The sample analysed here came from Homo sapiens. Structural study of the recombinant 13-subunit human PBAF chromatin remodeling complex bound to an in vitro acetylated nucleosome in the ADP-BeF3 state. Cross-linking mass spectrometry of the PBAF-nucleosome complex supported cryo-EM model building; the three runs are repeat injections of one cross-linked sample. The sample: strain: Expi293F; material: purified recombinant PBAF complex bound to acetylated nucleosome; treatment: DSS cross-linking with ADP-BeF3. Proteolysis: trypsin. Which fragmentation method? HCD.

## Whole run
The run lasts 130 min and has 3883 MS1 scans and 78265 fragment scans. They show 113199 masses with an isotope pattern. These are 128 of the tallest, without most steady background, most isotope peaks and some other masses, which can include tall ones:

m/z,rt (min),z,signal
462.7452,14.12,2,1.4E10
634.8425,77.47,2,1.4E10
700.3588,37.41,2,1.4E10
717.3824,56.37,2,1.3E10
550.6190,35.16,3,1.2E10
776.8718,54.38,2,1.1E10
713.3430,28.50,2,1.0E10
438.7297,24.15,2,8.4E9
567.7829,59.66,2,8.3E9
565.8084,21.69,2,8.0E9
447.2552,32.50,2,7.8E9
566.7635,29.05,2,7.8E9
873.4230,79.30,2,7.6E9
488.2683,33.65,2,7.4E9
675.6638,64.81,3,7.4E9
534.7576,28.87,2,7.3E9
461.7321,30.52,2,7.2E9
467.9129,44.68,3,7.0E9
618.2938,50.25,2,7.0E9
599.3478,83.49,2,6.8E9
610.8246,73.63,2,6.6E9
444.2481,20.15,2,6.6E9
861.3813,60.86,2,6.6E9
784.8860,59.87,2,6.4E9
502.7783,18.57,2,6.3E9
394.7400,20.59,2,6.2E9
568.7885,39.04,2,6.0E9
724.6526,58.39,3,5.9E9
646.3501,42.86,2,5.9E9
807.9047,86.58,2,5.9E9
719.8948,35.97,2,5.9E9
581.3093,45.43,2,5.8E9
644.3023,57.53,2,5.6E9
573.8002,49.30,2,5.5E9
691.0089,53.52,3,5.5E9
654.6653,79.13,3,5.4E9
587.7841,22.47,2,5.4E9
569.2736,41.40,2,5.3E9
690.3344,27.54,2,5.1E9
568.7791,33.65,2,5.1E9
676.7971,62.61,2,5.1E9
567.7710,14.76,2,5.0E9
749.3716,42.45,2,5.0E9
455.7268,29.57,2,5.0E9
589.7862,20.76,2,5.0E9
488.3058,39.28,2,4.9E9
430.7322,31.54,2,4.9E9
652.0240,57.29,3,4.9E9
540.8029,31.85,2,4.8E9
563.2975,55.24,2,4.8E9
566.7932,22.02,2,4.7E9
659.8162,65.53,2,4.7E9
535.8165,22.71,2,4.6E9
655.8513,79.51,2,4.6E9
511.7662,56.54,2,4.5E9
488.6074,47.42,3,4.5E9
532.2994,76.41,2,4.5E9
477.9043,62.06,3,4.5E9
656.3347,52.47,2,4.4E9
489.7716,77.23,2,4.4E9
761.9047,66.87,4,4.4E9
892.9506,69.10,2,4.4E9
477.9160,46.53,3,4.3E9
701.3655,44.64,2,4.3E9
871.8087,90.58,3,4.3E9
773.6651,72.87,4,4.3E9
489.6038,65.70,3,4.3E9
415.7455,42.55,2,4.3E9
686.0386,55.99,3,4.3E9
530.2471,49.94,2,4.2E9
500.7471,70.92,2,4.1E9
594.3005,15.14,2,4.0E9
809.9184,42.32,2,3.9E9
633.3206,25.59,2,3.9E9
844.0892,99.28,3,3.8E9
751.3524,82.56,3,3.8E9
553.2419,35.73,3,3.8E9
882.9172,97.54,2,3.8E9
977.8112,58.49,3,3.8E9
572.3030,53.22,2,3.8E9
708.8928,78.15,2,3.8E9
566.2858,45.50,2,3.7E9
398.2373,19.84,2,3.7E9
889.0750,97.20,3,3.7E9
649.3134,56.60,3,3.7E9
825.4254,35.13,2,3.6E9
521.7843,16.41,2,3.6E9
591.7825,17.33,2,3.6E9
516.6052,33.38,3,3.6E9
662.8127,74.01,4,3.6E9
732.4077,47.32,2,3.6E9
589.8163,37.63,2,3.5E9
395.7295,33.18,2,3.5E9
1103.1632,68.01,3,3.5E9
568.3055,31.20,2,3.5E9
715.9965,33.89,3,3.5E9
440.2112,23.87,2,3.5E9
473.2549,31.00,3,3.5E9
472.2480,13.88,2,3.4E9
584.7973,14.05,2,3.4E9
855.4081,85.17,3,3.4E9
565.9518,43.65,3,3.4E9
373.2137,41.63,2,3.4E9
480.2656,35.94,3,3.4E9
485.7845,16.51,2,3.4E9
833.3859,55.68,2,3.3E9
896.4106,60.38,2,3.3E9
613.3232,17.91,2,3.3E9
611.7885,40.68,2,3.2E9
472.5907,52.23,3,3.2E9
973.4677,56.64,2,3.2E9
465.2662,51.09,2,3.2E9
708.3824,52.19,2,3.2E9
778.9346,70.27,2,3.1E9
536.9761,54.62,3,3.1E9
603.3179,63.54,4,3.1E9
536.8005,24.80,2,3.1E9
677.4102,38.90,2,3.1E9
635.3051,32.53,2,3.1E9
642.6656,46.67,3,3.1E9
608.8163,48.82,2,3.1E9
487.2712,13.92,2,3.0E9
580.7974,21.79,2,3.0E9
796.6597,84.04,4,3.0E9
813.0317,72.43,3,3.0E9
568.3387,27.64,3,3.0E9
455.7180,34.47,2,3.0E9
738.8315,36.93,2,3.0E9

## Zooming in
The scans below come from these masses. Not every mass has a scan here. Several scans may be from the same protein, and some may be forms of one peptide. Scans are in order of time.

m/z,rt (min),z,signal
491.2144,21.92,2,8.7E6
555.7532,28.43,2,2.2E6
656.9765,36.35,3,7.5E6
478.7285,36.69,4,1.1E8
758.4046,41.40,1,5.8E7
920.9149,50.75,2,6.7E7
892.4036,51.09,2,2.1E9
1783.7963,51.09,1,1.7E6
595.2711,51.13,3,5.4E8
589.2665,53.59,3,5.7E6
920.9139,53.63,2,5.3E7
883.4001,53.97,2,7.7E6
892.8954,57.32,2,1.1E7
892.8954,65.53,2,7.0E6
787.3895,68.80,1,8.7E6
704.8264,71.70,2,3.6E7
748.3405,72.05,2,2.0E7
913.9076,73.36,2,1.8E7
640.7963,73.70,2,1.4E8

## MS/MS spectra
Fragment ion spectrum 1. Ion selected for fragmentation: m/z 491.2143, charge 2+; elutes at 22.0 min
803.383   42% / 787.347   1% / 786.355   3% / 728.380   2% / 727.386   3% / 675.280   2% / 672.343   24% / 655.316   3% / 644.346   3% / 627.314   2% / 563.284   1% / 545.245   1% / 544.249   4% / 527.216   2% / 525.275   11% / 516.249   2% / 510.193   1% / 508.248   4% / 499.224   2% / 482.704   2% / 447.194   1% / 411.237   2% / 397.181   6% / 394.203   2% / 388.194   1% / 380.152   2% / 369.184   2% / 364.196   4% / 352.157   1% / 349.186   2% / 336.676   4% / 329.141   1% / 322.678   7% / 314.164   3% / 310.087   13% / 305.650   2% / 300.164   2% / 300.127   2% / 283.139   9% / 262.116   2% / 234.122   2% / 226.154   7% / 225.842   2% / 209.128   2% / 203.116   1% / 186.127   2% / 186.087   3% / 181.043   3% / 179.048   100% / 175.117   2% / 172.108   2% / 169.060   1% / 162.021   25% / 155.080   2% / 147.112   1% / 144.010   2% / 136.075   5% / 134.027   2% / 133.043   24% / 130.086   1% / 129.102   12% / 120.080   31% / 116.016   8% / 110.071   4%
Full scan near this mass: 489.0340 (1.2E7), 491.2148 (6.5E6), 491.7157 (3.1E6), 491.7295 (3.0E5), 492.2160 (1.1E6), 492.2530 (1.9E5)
Peptide candidates:
1. KPGQNFMC[+57.0215]	0.98
Labelled peaks: 179.048 y1 +C[+57.0215]; 310.087 y2 +M; 226.154 b2 +KP; 411.237 b4 +GQ; 525.275 b5 +N; 672.343 b6 +F; 336.676 b6^2+; 803.383 b7 +M; 209.128 b2-17; 394.203 b4-17; 508.248 b5-17; 655.316 b6-17; 786.355 b7-17; 644.346 a6; 482.704 prec-17^2+; 155.080 int PG; 186.087 int GQ; 234.122 int NF-28; 262.116 int NF; 283.139 int PGQ; 300.127 int GQN; 397.181 int PGQN; 447.194 int GQNF; 544.249 int PGQNF; 120.080 Imm-F; 133.043 Imm-C(cam)

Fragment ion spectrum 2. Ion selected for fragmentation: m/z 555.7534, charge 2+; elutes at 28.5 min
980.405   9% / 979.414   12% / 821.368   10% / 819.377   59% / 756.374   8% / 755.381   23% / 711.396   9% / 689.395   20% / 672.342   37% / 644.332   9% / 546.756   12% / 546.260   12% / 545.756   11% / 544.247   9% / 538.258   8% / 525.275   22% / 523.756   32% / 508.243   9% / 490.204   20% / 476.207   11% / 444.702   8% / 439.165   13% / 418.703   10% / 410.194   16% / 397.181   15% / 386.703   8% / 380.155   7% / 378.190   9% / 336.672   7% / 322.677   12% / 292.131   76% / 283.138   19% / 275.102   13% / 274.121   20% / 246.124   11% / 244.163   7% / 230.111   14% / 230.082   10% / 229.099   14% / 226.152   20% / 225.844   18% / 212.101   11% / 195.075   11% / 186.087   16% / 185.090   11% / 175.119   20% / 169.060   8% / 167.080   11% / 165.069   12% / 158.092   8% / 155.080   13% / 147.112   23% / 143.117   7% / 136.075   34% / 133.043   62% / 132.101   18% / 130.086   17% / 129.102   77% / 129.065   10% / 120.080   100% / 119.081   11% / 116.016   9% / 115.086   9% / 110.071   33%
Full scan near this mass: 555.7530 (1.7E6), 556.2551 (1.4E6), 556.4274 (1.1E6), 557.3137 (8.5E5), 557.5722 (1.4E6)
Against scan 1, the neutral mass is about 129.08 Da heavier. Shared peaks include that scan's b2, b5, b6 and b6^2+. Shifted by that mass: scan 1's y2 to 439.165 (y3 here).
Peptide candidates:
1. KPGQNFM[+15.9949]C[+57.0215]L	0.98
Labelled peaks: 132.101 y1 +L; 292.131 y2 +C[+57.0215]; 439.165 y3 +M[+15.9949]; 226.152 b2 +KP; 525.275 b5 +GQN; 672.342 b6 +F; 336.672 b6^2+; 819.377 b7 +M[+15.9949]; 410.194 b7^2+; 979.414 b8 +C[+57.0215]; 490.204 b8^2+; 274.121 y2-18; 508.243 b5-17; 755.381 b7-64; 523.756 prec-64^2+; 546.756 prec-18^2+; 283.138 int PGQ; 397.181 int PGQN; 544.247 int PGQNF; 120.080 Imm-F; 133.043 Imm-C(cam)

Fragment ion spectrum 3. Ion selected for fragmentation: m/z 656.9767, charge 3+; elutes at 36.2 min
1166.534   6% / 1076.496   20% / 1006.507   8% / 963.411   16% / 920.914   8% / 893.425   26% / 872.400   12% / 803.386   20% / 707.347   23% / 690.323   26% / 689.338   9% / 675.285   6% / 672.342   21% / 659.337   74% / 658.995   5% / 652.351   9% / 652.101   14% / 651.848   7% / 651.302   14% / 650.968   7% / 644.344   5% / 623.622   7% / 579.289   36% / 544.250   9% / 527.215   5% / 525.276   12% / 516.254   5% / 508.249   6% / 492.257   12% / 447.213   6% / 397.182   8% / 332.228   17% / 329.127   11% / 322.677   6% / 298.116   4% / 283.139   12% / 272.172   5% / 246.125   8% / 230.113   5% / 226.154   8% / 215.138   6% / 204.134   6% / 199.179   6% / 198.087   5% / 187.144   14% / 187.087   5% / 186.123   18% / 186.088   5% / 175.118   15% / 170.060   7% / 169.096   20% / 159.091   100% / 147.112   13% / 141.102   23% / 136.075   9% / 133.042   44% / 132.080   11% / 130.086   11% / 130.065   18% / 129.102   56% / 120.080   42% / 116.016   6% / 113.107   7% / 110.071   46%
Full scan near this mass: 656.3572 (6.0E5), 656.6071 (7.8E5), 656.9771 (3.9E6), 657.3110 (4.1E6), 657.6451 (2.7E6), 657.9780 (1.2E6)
Relative to scan 1, the neutral mass is about 987.49 Da heavier. The peaks in common include scan 1's b2, b5, b6 and b7. Shifted by that mass: that scan's y1 to 1166.534 (y8 here).
Peptide candidates:
1. KPGQNFMC[+57.0215]LWQSC[+57.0215]K[+57.0215]K	0.75
Labelled peaks: 147.112 y1 +K; 332.228 y2 +K[+57.0215]; 492.257 y3 +C[+57.0215]; 579.289 y4 +S; 707.347 y5 +Q; 893.425 y6 +W; 447.213 y6^2+; 1006.507 y7 +L; 1166.534 y8 +C[+57.0215]; 920.914 y14^2+; 226.154 b2 +KP; 525.276 b5 +GQN; 672.342 b6 +F; 803.386 b7 +M; 963.411 b8 +C[+57.0215]; 1076.496 b9 +L; 129.102 y1-18; 130.086 y1-17; 689.338 y5-18; 690.323 y5-17; 508.249 b5-17; 644.344 a6; 650.968 prec-18^3+; 651.302 prec-17^3+; 186.088 int GQ; 283.139 int PGQ; 397.182 int PGQN; 544.250 int PGQNF; 675.285 int PGQNFM; 120.080 Imm-F; 133.042 Imm-C(cam); 159.091 Imm-W

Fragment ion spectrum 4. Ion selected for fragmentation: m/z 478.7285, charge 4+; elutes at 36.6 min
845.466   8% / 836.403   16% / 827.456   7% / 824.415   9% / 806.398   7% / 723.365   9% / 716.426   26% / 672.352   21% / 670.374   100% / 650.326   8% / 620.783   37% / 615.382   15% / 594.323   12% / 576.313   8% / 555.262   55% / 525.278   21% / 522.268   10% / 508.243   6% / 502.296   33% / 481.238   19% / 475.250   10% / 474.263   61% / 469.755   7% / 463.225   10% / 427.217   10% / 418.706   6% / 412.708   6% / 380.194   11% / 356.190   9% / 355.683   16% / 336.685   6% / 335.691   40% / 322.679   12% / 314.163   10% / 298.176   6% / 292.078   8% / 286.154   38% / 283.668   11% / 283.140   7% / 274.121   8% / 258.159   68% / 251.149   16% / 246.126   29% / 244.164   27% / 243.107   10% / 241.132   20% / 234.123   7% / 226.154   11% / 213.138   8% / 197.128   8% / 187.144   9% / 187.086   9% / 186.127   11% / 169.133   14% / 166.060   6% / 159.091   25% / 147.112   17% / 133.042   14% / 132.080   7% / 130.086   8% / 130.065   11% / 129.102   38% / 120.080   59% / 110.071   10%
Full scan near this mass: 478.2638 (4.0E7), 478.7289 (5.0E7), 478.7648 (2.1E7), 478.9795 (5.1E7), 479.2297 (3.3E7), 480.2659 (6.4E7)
Peptide candidates:
1. KPGQNFMC[+57.0215]LWQSC[+57.0215]KK	0.99
Labelled peaks: 147.112 y1 +K; 522.268 y4 +SC[+57.0215]K; 650.326 y5 +Q; 836.403 y6 +W; 418.706 y6^2+; 475.250 y7^2+ +L; 555.262 y8^2+ +C[+57.0215]; 620.783 y9^2+ +M; 226.154 b2 +KP; 525.278 b5 +GQN; 129.102 y1-18; 130.086 y1-17; 283.140 int PGQ; 120.080 Imm-F; 133.042 Imm-C(cam); 159.091 Imm-W

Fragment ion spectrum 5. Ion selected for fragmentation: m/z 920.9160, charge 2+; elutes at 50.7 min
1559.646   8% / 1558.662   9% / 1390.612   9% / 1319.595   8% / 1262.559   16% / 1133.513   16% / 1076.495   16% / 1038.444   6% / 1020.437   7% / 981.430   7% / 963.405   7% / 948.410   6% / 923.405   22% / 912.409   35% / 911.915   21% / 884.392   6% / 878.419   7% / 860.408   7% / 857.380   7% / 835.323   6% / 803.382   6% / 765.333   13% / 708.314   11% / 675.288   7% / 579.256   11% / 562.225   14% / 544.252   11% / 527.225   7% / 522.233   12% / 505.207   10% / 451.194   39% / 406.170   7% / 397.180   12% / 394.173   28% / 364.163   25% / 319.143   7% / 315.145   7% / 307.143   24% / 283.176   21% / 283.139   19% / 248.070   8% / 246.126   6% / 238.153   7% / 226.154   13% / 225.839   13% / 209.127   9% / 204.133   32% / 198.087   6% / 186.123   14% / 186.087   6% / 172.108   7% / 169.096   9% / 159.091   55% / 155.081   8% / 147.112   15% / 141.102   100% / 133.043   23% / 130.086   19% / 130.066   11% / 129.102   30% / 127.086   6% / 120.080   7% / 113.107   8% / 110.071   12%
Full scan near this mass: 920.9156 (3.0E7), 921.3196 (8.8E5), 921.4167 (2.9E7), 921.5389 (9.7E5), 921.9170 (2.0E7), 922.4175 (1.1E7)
Peptide candidates: unknown

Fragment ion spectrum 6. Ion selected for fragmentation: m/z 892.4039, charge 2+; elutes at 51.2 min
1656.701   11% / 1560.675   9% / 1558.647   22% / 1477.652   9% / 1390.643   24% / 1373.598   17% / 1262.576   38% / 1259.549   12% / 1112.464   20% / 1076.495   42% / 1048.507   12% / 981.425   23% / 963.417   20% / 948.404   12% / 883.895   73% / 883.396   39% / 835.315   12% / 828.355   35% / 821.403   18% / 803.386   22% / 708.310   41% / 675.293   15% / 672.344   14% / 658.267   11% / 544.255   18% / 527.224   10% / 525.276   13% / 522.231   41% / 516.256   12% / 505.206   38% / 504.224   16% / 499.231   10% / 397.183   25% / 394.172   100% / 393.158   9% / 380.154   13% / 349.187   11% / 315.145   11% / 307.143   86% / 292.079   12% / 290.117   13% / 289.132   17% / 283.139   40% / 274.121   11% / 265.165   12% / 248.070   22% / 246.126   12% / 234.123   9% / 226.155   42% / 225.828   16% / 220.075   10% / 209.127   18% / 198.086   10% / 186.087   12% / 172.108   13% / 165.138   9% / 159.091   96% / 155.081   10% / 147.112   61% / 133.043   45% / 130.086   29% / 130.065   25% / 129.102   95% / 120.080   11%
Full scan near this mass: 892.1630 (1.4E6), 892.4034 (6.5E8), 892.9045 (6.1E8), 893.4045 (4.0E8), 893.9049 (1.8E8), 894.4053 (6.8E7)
Compared with scan 4, this peptide measures about 128.09 Da lighter. The peaks in common include that scan's b2, b5 and y1. Shifted by that mass: scan 4's y4 to 394.172 (y3 here), y5 to 522.231 (y4 here), y6 to 708.310 (y5 here).
Peptide candidates:
1. KPGQNFMC[+57.0215]LWQSC[+57.0215]K	0.99
Labelled peaks: 147.112 y1 +K; 307.143 y2 +C[+57.0215]; 394.172 y3 +S; 522.231 y4 +Q; 708.310 y5 +W; 821.403 y6 +L; 981.425 y7 +C[+57.0215]; 1112.464 y8 +M; 1259.549 y9 +F; 1373.598 y10 +N; 1558.647 y12 +GQ; 828.355 y13^2+ +P; 226.155 b2 +KP; 525.276 b5 +GQN; 672.344 b6 +F; 803.386 b7 +M; 963.417 b8 +C[+57.0215]; 1076.495 b9 +L; 1262.576 b10 +W; 1390.643 b11 +Q; 1477.652 b12 +S; 129.102 y1-18; 130.086 y1-17; 289.132 y2-18; 290.117 y2-17; 504.224 y4-18; 505.206 y4-17; 209.127 b2-17; 265.165 b3-18; 1048.507 a9; 883.396 prec-18^2+; 883.895 prec-17^2+; 155.081 int PG; 186.087 int GQ; 220.075 int SC[+57.0215]-28; 246.126 int C[+57.0215]L-28; 248.070 int SC[+57.0215]; 274.121 int C[+57.0215]L; 283.139 int PGQ; 292.079 int MC[+57.0215]; 315.145 int WQ; 393.158 int NFM; 397.183 int PGQN; 675.293 int PGQNFM; 120.080 Imm-F; 133.043 Imm-C(cam); 159.091 Imm-W

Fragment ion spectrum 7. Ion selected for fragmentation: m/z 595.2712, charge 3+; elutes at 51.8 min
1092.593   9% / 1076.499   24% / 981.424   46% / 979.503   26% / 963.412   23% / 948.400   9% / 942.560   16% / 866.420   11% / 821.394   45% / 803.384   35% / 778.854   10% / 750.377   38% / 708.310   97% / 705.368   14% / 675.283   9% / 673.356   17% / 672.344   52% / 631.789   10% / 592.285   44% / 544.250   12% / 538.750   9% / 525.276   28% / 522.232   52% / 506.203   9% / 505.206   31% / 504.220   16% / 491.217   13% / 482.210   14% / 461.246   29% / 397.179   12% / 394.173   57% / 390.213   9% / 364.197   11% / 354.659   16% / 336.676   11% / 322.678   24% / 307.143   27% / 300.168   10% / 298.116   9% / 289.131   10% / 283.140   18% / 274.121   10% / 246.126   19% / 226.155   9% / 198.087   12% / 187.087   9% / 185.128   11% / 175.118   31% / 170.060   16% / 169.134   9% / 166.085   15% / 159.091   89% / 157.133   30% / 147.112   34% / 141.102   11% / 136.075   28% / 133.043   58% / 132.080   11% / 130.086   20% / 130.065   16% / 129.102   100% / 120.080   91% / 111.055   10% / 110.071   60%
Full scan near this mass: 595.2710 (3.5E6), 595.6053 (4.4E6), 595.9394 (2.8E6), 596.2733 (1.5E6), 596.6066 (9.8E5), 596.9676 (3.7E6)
The same neutral mass as scan 6, in a different charge state. Shared peaks include that scan's b9, y1, y2, y3, y4, y5, y6 and y7.
Peptide candidates:
1. KPGQNFMC[+57.0215]LWQSC[+57.0215]K	0.99
Labelled peaks: 147.112 y1 +K; 307.143 y2 +C[+57.0215]; 394.173 y3 +S; 522.232 y4 +Q; 708.310 y5 +W; 354.659 y5^2+; 821.394 y6 +L; 981.424 y7 +C[+57.0215]; 491.217 y7^2+; 226.155 b2 +KP; 525.276 b5 +GQN; 672.344 b6 +F; 336.676 b6^2+; 803.384 b7 +M; 963.412 b8 +C[+57.0215]; 482.210 b8^2+; 1076.499 b9 +L; 538.750 b9^2+; 631.789 b10^2+ +W; 129.102 y1-18; 130.086 y1-17; 289.131 y2-18; 504.220 y4-18; 505.206 y4-17; 246.126 int C[+57.0215]L-28; 274.121 int C[+57.0215]L; 283.140 int PGQ; 300.168 int LW; 397.179 int PGQN; 544.250 int PGQNF; 120.080 Imm-F; 133.043 Imm-C(cam); 159.091 Imm-W

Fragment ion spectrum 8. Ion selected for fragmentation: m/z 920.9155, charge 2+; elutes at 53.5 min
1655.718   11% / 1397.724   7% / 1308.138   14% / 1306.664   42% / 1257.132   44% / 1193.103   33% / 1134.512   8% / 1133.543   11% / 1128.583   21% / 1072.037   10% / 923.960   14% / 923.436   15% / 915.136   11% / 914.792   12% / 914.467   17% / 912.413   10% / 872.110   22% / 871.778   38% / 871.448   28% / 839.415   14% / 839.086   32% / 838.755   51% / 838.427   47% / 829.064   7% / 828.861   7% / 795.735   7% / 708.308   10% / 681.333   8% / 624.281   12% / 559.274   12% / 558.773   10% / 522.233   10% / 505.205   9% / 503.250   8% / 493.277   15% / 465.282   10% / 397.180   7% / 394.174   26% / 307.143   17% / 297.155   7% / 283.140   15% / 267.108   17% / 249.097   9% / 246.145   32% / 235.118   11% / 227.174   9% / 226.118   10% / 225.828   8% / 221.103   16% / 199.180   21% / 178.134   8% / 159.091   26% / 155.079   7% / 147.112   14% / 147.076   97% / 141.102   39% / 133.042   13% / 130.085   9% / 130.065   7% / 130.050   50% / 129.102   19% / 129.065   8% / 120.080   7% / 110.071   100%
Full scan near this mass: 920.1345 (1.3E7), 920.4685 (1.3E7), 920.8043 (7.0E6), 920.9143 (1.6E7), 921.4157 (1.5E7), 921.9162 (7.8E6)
Peptide candidates:
1. KPGQNFM[+57.0215]C[+57.0215]LWQSC[+57.0215]K	0.25
2. K[+57.0215]PGQNFMC[+57.0215]LWQSC[+57.0215]K	0.05
The doubt is over which residue is modified.
Labelled peaks (first sequence): 147.112 y1 +K; 307.143 y2 +C[+57.0215]; 394.174 y3 +S; 522.233 y4 +Q; 708.308 y5 +W; 129.102 y1-18; 130.085 y1-17; 505.205 y4-17; 912.413 prec-17^2+; 120.080 Imm-F; 133.042 Imm-C(cam); 159.091 Imm-W

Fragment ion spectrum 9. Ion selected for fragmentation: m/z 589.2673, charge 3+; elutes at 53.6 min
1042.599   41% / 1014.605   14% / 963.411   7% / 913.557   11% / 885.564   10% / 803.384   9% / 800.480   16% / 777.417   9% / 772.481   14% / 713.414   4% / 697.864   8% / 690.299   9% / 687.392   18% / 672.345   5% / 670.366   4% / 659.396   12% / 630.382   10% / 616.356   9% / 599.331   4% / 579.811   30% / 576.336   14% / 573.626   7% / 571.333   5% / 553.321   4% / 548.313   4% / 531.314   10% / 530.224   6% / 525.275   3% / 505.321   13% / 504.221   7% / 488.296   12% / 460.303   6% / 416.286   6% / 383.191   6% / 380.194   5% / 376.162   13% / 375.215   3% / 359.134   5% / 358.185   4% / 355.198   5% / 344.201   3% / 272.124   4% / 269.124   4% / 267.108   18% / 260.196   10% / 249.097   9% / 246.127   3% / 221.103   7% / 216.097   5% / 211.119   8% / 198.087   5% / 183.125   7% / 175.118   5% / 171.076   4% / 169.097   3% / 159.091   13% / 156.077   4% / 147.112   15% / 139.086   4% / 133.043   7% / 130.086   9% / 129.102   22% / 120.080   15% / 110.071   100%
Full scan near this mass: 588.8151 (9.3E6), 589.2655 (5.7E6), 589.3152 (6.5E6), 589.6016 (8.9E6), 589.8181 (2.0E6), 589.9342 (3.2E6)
Against scan 7, this peptide measures about 18.01 Da lighter. Recurring here: that scan's b5, b6, b7, b8 and y1. Shifted by that mass: scan 7's y3 to 376.162, y4 to 504.221, y5 to 690.299.
Peptide candidates:
1. KPGQNFMC[+57.0215]LWQS[-18.0106]C[+57.0215]K	0.90
Labelled peaks: 147.112 y1 +K; 376.162 y3 +S[-18.0106]C[+57.0215]; 504.221 y4 +Q; 690.299 y5 +W; 525.275 b5; 672.345 b6 +F; 803.384 b7 +M; 963.411 b8 +C[+57.0215]; 129.102 y1-18; 130.086 y1-17; 359.134 y3-17; 120.080 Imm-F; 133.043 Imm-C(cam); 159.091 Imm-W

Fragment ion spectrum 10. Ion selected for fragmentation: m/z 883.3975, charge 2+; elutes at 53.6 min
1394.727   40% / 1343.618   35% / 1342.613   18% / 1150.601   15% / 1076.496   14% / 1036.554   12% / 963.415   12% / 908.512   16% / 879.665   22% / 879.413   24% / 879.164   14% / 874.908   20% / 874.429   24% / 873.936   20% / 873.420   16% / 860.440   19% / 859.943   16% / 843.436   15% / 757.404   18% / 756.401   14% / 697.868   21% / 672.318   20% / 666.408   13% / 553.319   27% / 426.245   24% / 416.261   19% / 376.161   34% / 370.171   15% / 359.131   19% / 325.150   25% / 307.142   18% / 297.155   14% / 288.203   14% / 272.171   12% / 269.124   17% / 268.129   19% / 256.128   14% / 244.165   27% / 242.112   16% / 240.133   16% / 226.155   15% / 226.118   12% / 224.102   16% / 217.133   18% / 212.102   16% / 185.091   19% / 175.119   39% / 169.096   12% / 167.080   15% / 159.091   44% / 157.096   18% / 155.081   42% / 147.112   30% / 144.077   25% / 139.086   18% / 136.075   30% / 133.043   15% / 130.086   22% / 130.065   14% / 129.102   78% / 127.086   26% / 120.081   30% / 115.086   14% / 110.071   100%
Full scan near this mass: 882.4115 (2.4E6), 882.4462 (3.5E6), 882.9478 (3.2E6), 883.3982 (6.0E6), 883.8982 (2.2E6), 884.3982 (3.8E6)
Peptide candidates:
1. KPGQNFMC[+57.0215]LWQS[-18.0106]C[+57.0215]K	0.40
Labelled peaks: 147.112 y1 +K; 307.142 y2 +C[+57.0215]; 376.161 y3 +S[-18.0106]; 226.155 b2 +KP; 963.415 b8; 1076.496 b9 +L; 129.102 y1-18; 130.086 y1-17; 120.081 Imm-F; 133.043 Imm-C(cam); 159.091 Imm-W

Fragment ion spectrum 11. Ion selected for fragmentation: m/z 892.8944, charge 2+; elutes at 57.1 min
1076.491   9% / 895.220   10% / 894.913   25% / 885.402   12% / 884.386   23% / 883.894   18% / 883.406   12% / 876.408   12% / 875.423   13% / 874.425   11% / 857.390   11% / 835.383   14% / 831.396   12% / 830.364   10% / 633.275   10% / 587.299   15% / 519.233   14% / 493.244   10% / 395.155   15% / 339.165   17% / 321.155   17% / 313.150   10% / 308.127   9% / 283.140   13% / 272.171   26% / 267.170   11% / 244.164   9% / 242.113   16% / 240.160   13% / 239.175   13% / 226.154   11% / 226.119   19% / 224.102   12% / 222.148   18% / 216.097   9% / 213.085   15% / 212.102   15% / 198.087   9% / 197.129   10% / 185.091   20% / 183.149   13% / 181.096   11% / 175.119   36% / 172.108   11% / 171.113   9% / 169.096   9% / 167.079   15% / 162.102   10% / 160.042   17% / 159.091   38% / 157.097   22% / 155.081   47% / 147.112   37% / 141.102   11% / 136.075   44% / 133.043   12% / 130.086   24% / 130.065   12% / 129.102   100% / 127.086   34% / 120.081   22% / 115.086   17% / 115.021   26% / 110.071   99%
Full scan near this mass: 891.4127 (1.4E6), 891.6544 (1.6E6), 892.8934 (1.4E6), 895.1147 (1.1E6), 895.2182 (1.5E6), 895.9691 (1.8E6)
Peptide candidates: no reliable match

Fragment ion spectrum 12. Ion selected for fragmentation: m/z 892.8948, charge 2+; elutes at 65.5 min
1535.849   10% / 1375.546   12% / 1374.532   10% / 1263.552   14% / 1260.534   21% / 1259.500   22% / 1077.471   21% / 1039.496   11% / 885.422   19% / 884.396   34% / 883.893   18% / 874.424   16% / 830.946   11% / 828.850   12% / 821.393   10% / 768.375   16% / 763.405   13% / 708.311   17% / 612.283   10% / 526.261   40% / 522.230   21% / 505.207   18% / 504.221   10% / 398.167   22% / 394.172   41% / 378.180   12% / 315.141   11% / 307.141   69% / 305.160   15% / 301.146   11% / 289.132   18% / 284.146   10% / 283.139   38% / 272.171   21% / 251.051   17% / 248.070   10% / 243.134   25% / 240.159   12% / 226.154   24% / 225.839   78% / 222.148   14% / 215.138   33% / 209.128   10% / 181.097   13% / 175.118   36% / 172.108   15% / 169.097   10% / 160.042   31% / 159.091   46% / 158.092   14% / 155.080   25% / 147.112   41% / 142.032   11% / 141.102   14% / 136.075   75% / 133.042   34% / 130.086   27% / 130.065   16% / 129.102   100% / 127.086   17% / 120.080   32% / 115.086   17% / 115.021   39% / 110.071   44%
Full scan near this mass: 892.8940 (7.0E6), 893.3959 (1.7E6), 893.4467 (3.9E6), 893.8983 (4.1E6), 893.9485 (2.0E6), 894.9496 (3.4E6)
Relative to scan 6, the neutral mass is about 0.98 Da heavier. Shared peaks include scan 6's b2, y1, y2, y3, y4, y5 and y6. Moved by the same mass, divided by the ion's charge: scan 6's b5 to 526.261, b9 to 1077.471, b10 to 1263.552, y13^2+ to 828.850.
Peptide candidates:
1. KPGQN[+0.9840]FMC[+57.0215]LWQSC[+57.0215]K	0.95
Labelled peaks: 147.112 y1 +K; 307.141 y2 +C[+57.0215]; 394.172 y3 +S; 522.230 y4 +Q; 708.311 y5 +W; 821.393 y6 +L; 1374.532 y10; 828.850 y13^2+ +PGQ; 226.154 b2 +KP; 526.261 b5 +GQN[+0.9840]; 1077.471 b9; 1263.552 b10 +W; 129.102 y1-18; 130.086 y1-17; 289.132 y2-18; 504.221 y4-18; 505.207 y4-17; 209.128 b2-17; 883.893 prec-18^2+; 884.396 prec-17^2+; 283.139 int PGQ; 398.167 int PGQN[+0.9840]; 120.080 Imm-F; 133.042 Imm-C(cam); 159.091 Imm-W; 1375.546 y10 13C

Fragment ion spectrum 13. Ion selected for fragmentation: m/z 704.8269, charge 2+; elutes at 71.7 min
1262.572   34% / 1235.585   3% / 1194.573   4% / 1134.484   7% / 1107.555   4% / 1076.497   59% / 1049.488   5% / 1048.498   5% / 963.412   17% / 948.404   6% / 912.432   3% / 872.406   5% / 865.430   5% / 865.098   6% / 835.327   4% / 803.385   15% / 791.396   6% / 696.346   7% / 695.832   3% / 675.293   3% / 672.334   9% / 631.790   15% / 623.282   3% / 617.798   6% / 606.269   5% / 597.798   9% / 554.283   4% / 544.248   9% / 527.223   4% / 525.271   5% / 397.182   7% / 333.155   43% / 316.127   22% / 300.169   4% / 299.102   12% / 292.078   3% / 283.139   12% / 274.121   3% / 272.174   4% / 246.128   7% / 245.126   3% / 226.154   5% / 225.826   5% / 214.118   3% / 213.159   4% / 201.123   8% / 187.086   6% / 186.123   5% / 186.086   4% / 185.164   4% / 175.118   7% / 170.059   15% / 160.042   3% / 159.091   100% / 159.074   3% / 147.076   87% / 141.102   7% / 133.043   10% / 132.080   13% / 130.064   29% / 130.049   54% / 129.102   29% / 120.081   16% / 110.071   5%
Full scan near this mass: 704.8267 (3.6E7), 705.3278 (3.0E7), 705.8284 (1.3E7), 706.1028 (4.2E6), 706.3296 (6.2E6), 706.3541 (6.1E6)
Relative to scan 7, the neutral mass is about 375.15 Da lighter. The peaks in common include that scan's b2, b5, b6, b7, b8, b9 and b10^2+. Shifted by that mass: scan 7's y4 to 147.076 (y1 here), y5 to 333.155 (y2 here), y7 to 606.269 (y4 here).
Peptide candidates:
1. KPGQNFMC[+57.0215]LWQ	0.99
Labelled peaks: 147.076 y1 +Q; 333.155 y2 +W; 606.269 y4 +C[+57.0215]L; 226.154 b2 +KP; 525.271 b5 +GQN; 672.334 b6 +F; 803.385 b7 +M; 963.412 b8 +C[+57.0215]; 1076.497 b9 +L; 1262.572 b10 +W; 631.790 b10^2+; 130.049 y1-17; 316.127 y2-17; 623.282 b10-17^2+; 1048.498 a9; 186.086 int GQ; 246.128 int C[+57.0215]L-28; 272.174 int LW-28; 274.121 int C[+57.0215]L; 283.139 int PGQ; 292.078 int MC[+57.0215]; 300.169 int LW; 397.182 int PGQN; 544.248 int PGQNF; 120.081 Imm-F; 133.043 Imm-C(cam); 159.091 Imm-W

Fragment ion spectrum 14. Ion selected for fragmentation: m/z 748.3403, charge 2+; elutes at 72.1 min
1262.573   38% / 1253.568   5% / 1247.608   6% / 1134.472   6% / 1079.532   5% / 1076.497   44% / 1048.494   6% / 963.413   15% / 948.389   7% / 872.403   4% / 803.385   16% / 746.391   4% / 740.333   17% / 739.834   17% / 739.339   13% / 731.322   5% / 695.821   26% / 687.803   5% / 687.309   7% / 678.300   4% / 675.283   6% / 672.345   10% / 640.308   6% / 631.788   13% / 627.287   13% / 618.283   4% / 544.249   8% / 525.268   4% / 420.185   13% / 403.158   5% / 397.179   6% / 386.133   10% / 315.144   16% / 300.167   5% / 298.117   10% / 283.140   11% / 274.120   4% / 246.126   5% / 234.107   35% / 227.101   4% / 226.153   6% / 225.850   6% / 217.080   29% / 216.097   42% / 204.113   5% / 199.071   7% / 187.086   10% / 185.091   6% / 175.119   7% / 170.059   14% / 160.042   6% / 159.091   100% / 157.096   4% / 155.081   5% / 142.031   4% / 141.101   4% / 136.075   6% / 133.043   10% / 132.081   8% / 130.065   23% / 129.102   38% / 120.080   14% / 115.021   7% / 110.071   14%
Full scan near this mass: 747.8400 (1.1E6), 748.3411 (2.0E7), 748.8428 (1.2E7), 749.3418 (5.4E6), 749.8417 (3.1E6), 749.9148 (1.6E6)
Relative to scan 13, this peptide measures about 87.03 Da heavier. Shared peaks include scan 13's b2, b5, b6, b7, b8, b9, b10 and b10^2+. Moved by the same mass: that scan's y1 to 234.107 (y2 here), y2 to 420.185 (y3 here).
Peptide candidates:
1. KPGQNFMC[+57.0215]LWQS	0.99
Labelled peaks: 234.107 y2 +QS; 420.185 y3 +W; 226.153 b2 +KP; 525.268 b5 +GQN; 672.345 b6 +F; 803.385 b7 +M; 963.413 b8 +C[+57.0215]; 1076.497 b9 +L; 1262.573 b10 +W; 631.788 b10^2+; 695.821 b11^2+ +Q; 216.097 y2-18; 217.080 y2-17; 403.158 y3-17; 675.283 y5-18; 687.309 b11-17^2+; 1048.494 a9; 739.339 prec-18^2+; 739.834 prec-17^2+; 155.081 int PG; 246.126 int C[+57.0215]L-28; 274.120 int C[+57.0215]L; 283.140 int PGQ; 300.167 int LW; 315.144 int WQ; 397.179 int PGQN; 544.249 int PGQNF; 120.080 Imm-F; 133.043 Imm-C(cam); 159.091 Imm-W; 740.333 prec-17^2+ 13C

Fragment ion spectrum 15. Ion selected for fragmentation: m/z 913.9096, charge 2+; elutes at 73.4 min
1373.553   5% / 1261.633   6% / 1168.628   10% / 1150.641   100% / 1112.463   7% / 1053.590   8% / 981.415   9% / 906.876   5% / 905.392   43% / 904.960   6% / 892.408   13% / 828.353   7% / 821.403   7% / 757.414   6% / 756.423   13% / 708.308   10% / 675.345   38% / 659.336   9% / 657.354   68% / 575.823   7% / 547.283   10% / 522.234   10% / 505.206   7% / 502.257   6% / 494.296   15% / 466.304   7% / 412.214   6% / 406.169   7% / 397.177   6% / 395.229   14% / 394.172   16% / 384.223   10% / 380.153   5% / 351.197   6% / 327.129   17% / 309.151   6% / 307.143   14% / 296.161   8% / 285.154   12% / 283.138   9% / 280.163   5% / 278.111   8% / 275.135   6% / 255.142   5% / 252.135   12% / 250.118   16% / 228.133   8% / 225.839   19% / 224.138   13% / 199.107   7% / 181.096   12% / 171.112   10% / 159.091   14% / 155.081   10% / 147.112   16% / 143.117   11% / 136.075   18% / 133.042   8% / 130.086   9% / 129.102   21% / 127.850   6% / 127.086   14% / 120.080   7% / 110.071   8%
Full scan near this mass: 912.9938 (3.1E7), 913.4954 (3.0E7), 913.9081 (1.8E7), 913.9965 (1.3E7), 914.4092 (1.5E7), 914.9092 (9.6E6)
Against scan 6, this peptide measures about 43.01 Da heavier. Recurring here: scan 6's y2, y3, y4, y5, y6, y7, y8 and y13^2+.
Peptide candidates:
1. K[+43.0058]PGQNFMC[+57.0215]LWQSC[+57.0215]K	0.65
2. [+43.0058]-KPGQNFMC[+57.0215]LWQSC[+57.0215]K	0.20
The doubt is over which residue is modified.
Labelled peaks (first sequence): 147.112 y1 +K; 307.143 y2 +C[+57.0215]; 394.172 y3 +S; 522.234 y4 +Q; 708.308 y5 +W; 821.403 y6 +L; 981.415 y7 +C[+57.0215]; 1112.463 y8 +M; 1373.553 y10 +NF; 828.353 y13^2+ +PGQ; 129.102 y1-18; 130.086 y1-17; 505.206 y4-17; 252.135 b2-17; 309.151 b3-17; 905.392 prec-17^2+; 283.138 int PGQ; 397.177 int PGQN; 120.080 Imm-F; 133.042 Imm-C(cam); 159.091 Imm-W

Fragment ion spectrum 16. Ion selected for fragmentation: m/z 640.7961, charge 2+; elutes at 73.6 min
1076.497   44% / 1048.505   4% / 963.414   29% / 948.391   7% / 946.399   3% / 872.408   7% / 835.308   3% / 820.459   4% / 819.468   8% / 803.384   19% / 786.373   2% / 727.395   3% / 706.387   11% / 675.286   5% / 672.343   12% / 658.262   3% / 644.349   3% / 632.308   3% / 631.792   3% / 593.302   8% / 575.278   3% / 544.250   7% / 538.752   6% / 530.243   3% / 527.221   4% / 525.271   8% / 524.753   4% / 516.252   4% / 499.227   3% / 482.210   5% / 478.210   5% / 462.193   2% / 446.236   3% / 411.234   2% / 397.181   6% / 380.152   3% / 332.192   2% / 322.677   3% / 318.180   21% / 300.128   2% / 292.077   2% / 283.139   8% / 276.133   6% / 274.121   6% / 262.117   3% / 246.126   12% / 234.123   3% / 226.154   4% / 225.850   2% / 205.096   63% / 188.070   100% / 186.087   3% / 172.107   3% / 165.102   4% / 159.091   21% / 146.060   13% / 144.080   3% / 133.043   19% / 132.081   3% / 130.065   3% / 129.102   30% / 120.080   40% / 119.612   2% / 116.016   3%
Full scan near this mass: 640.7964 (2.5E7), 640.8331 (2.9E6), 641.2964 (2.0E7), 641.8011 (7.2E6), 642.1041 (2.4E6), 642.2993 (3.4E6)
Relative to scan 13, this peptide measures about 128.06 Da lighter. The peaks in common include that scan's b2, b5, b6, b7, b8 and b9. Moved by the same mass: scan 13's y2 to 205.096 (y1 here), y4 to 478.210 (y3 here).
Peptide candidates:
1. KPGQNFMC[+57.0215]LW	0.99
Labelled peaks: 205.096 y1 +W; 318.180 y2 +L; 478.210 y3 +C[+57.0215]; 226.154 b2 +KP; 411.234 b4 +GQ; 525.271 b5 +N; 672.343 b6 +F; 803.384 b7 +M; 963.414 b8 +C[+57.0215]; 482.210 b8^2+; 1076.497 b9 +L; 538.752 b9^2+; 530.243 b9-17^2+; 644.349 a6; 1048.505 a9; 631.792 prec-18^2+; 186.087 int GQ; 234.123 int NF-28; 246.126 int C[+57.0215]L-28; 262.117 int NF; 274.121 int C[+57.0215]L; 283.139 int PGQ; 292.077 int MC[+57.0215]; 300.128 int GQN; 397.181 int PGQN; 544.250 int PGQNF; 675.286 int PGQNFM; 120.080 Imm-F; 133.043 Imm-C(cam); 159.091 Imm-W

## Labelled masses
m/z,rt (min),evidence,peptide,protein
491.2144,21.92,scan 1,KPGQNFMC[+57.0215],ARID2
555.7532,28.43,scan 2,KPGQNFM[+15.9949]C[+57.0215]L,ARID2
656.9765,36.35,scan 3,KPGQNFMC[+57.0215]LWQSC[+57.0215]K[+57.0215]K (uncertain),"ARID2, if the peptide is right"
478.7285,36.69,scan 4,KPGQNFMC[+57.0215]LWQSC[+57.0215]KK,ARID2
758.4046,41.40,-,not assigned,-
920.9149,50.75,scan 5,not assigned,-
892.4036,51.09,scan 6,KPGQNFMC[+57.0215]LWQSC[+57.0215]K,ARID2
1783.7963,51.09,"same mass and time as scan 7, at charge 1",KPGQNFMC[+57.0215]LWQSC[+57.0215]K,ARID2
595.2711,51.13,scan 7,KPGQNFMC[+57.0215]LWQSC[+57.0215]K,ARID2
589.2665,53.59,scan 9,KPGQNFMC[+57.0215]LWQS[-18.0106]C[+57.0215]K,ARID2
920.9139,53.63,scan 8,KPGQNFM[+57.0215]C[+57.0215]LWQSC[+57.0215]K (only a guess),"ARID2, if the peptide is right"
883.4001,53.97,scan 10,KPGQNFMC[+57.0215]LWQS[-18.0106]C[+57.0215]K (only a guess),"ARID2, if the peptide is right"
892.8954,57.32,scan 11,not assigned,-
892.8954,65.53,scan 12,KPGQN[+0.9840]FMC[+57.0215]LWQSC[+57.0215]K,ARID2
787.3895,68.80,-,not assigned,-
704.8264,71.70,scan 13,KPGQNFMC[+57.0215]LWQ,ARID2
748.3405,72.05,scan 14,KPGQNFMC[+57.0215]LWQS,ARID2
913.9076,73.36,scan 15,K[+43.0058]PGQNFMC[+57.0215]LWQSC[+57.0215]K (site uncertain),ARID2
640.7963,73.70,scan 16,KPGQNFMC[+57.0215]LW,ARID2

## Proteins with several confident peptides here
- Scans 1, 2, 4, 6, 7, 9, 12, 13, 14, 15 and 16: 7 peptides of AT-rich interactive domain-containing protein 2 (ARID2, Q68CP9). These scans cover residues 1627-1641 of its 1835 residues. Scans 3, 8 and 10 may belong here too.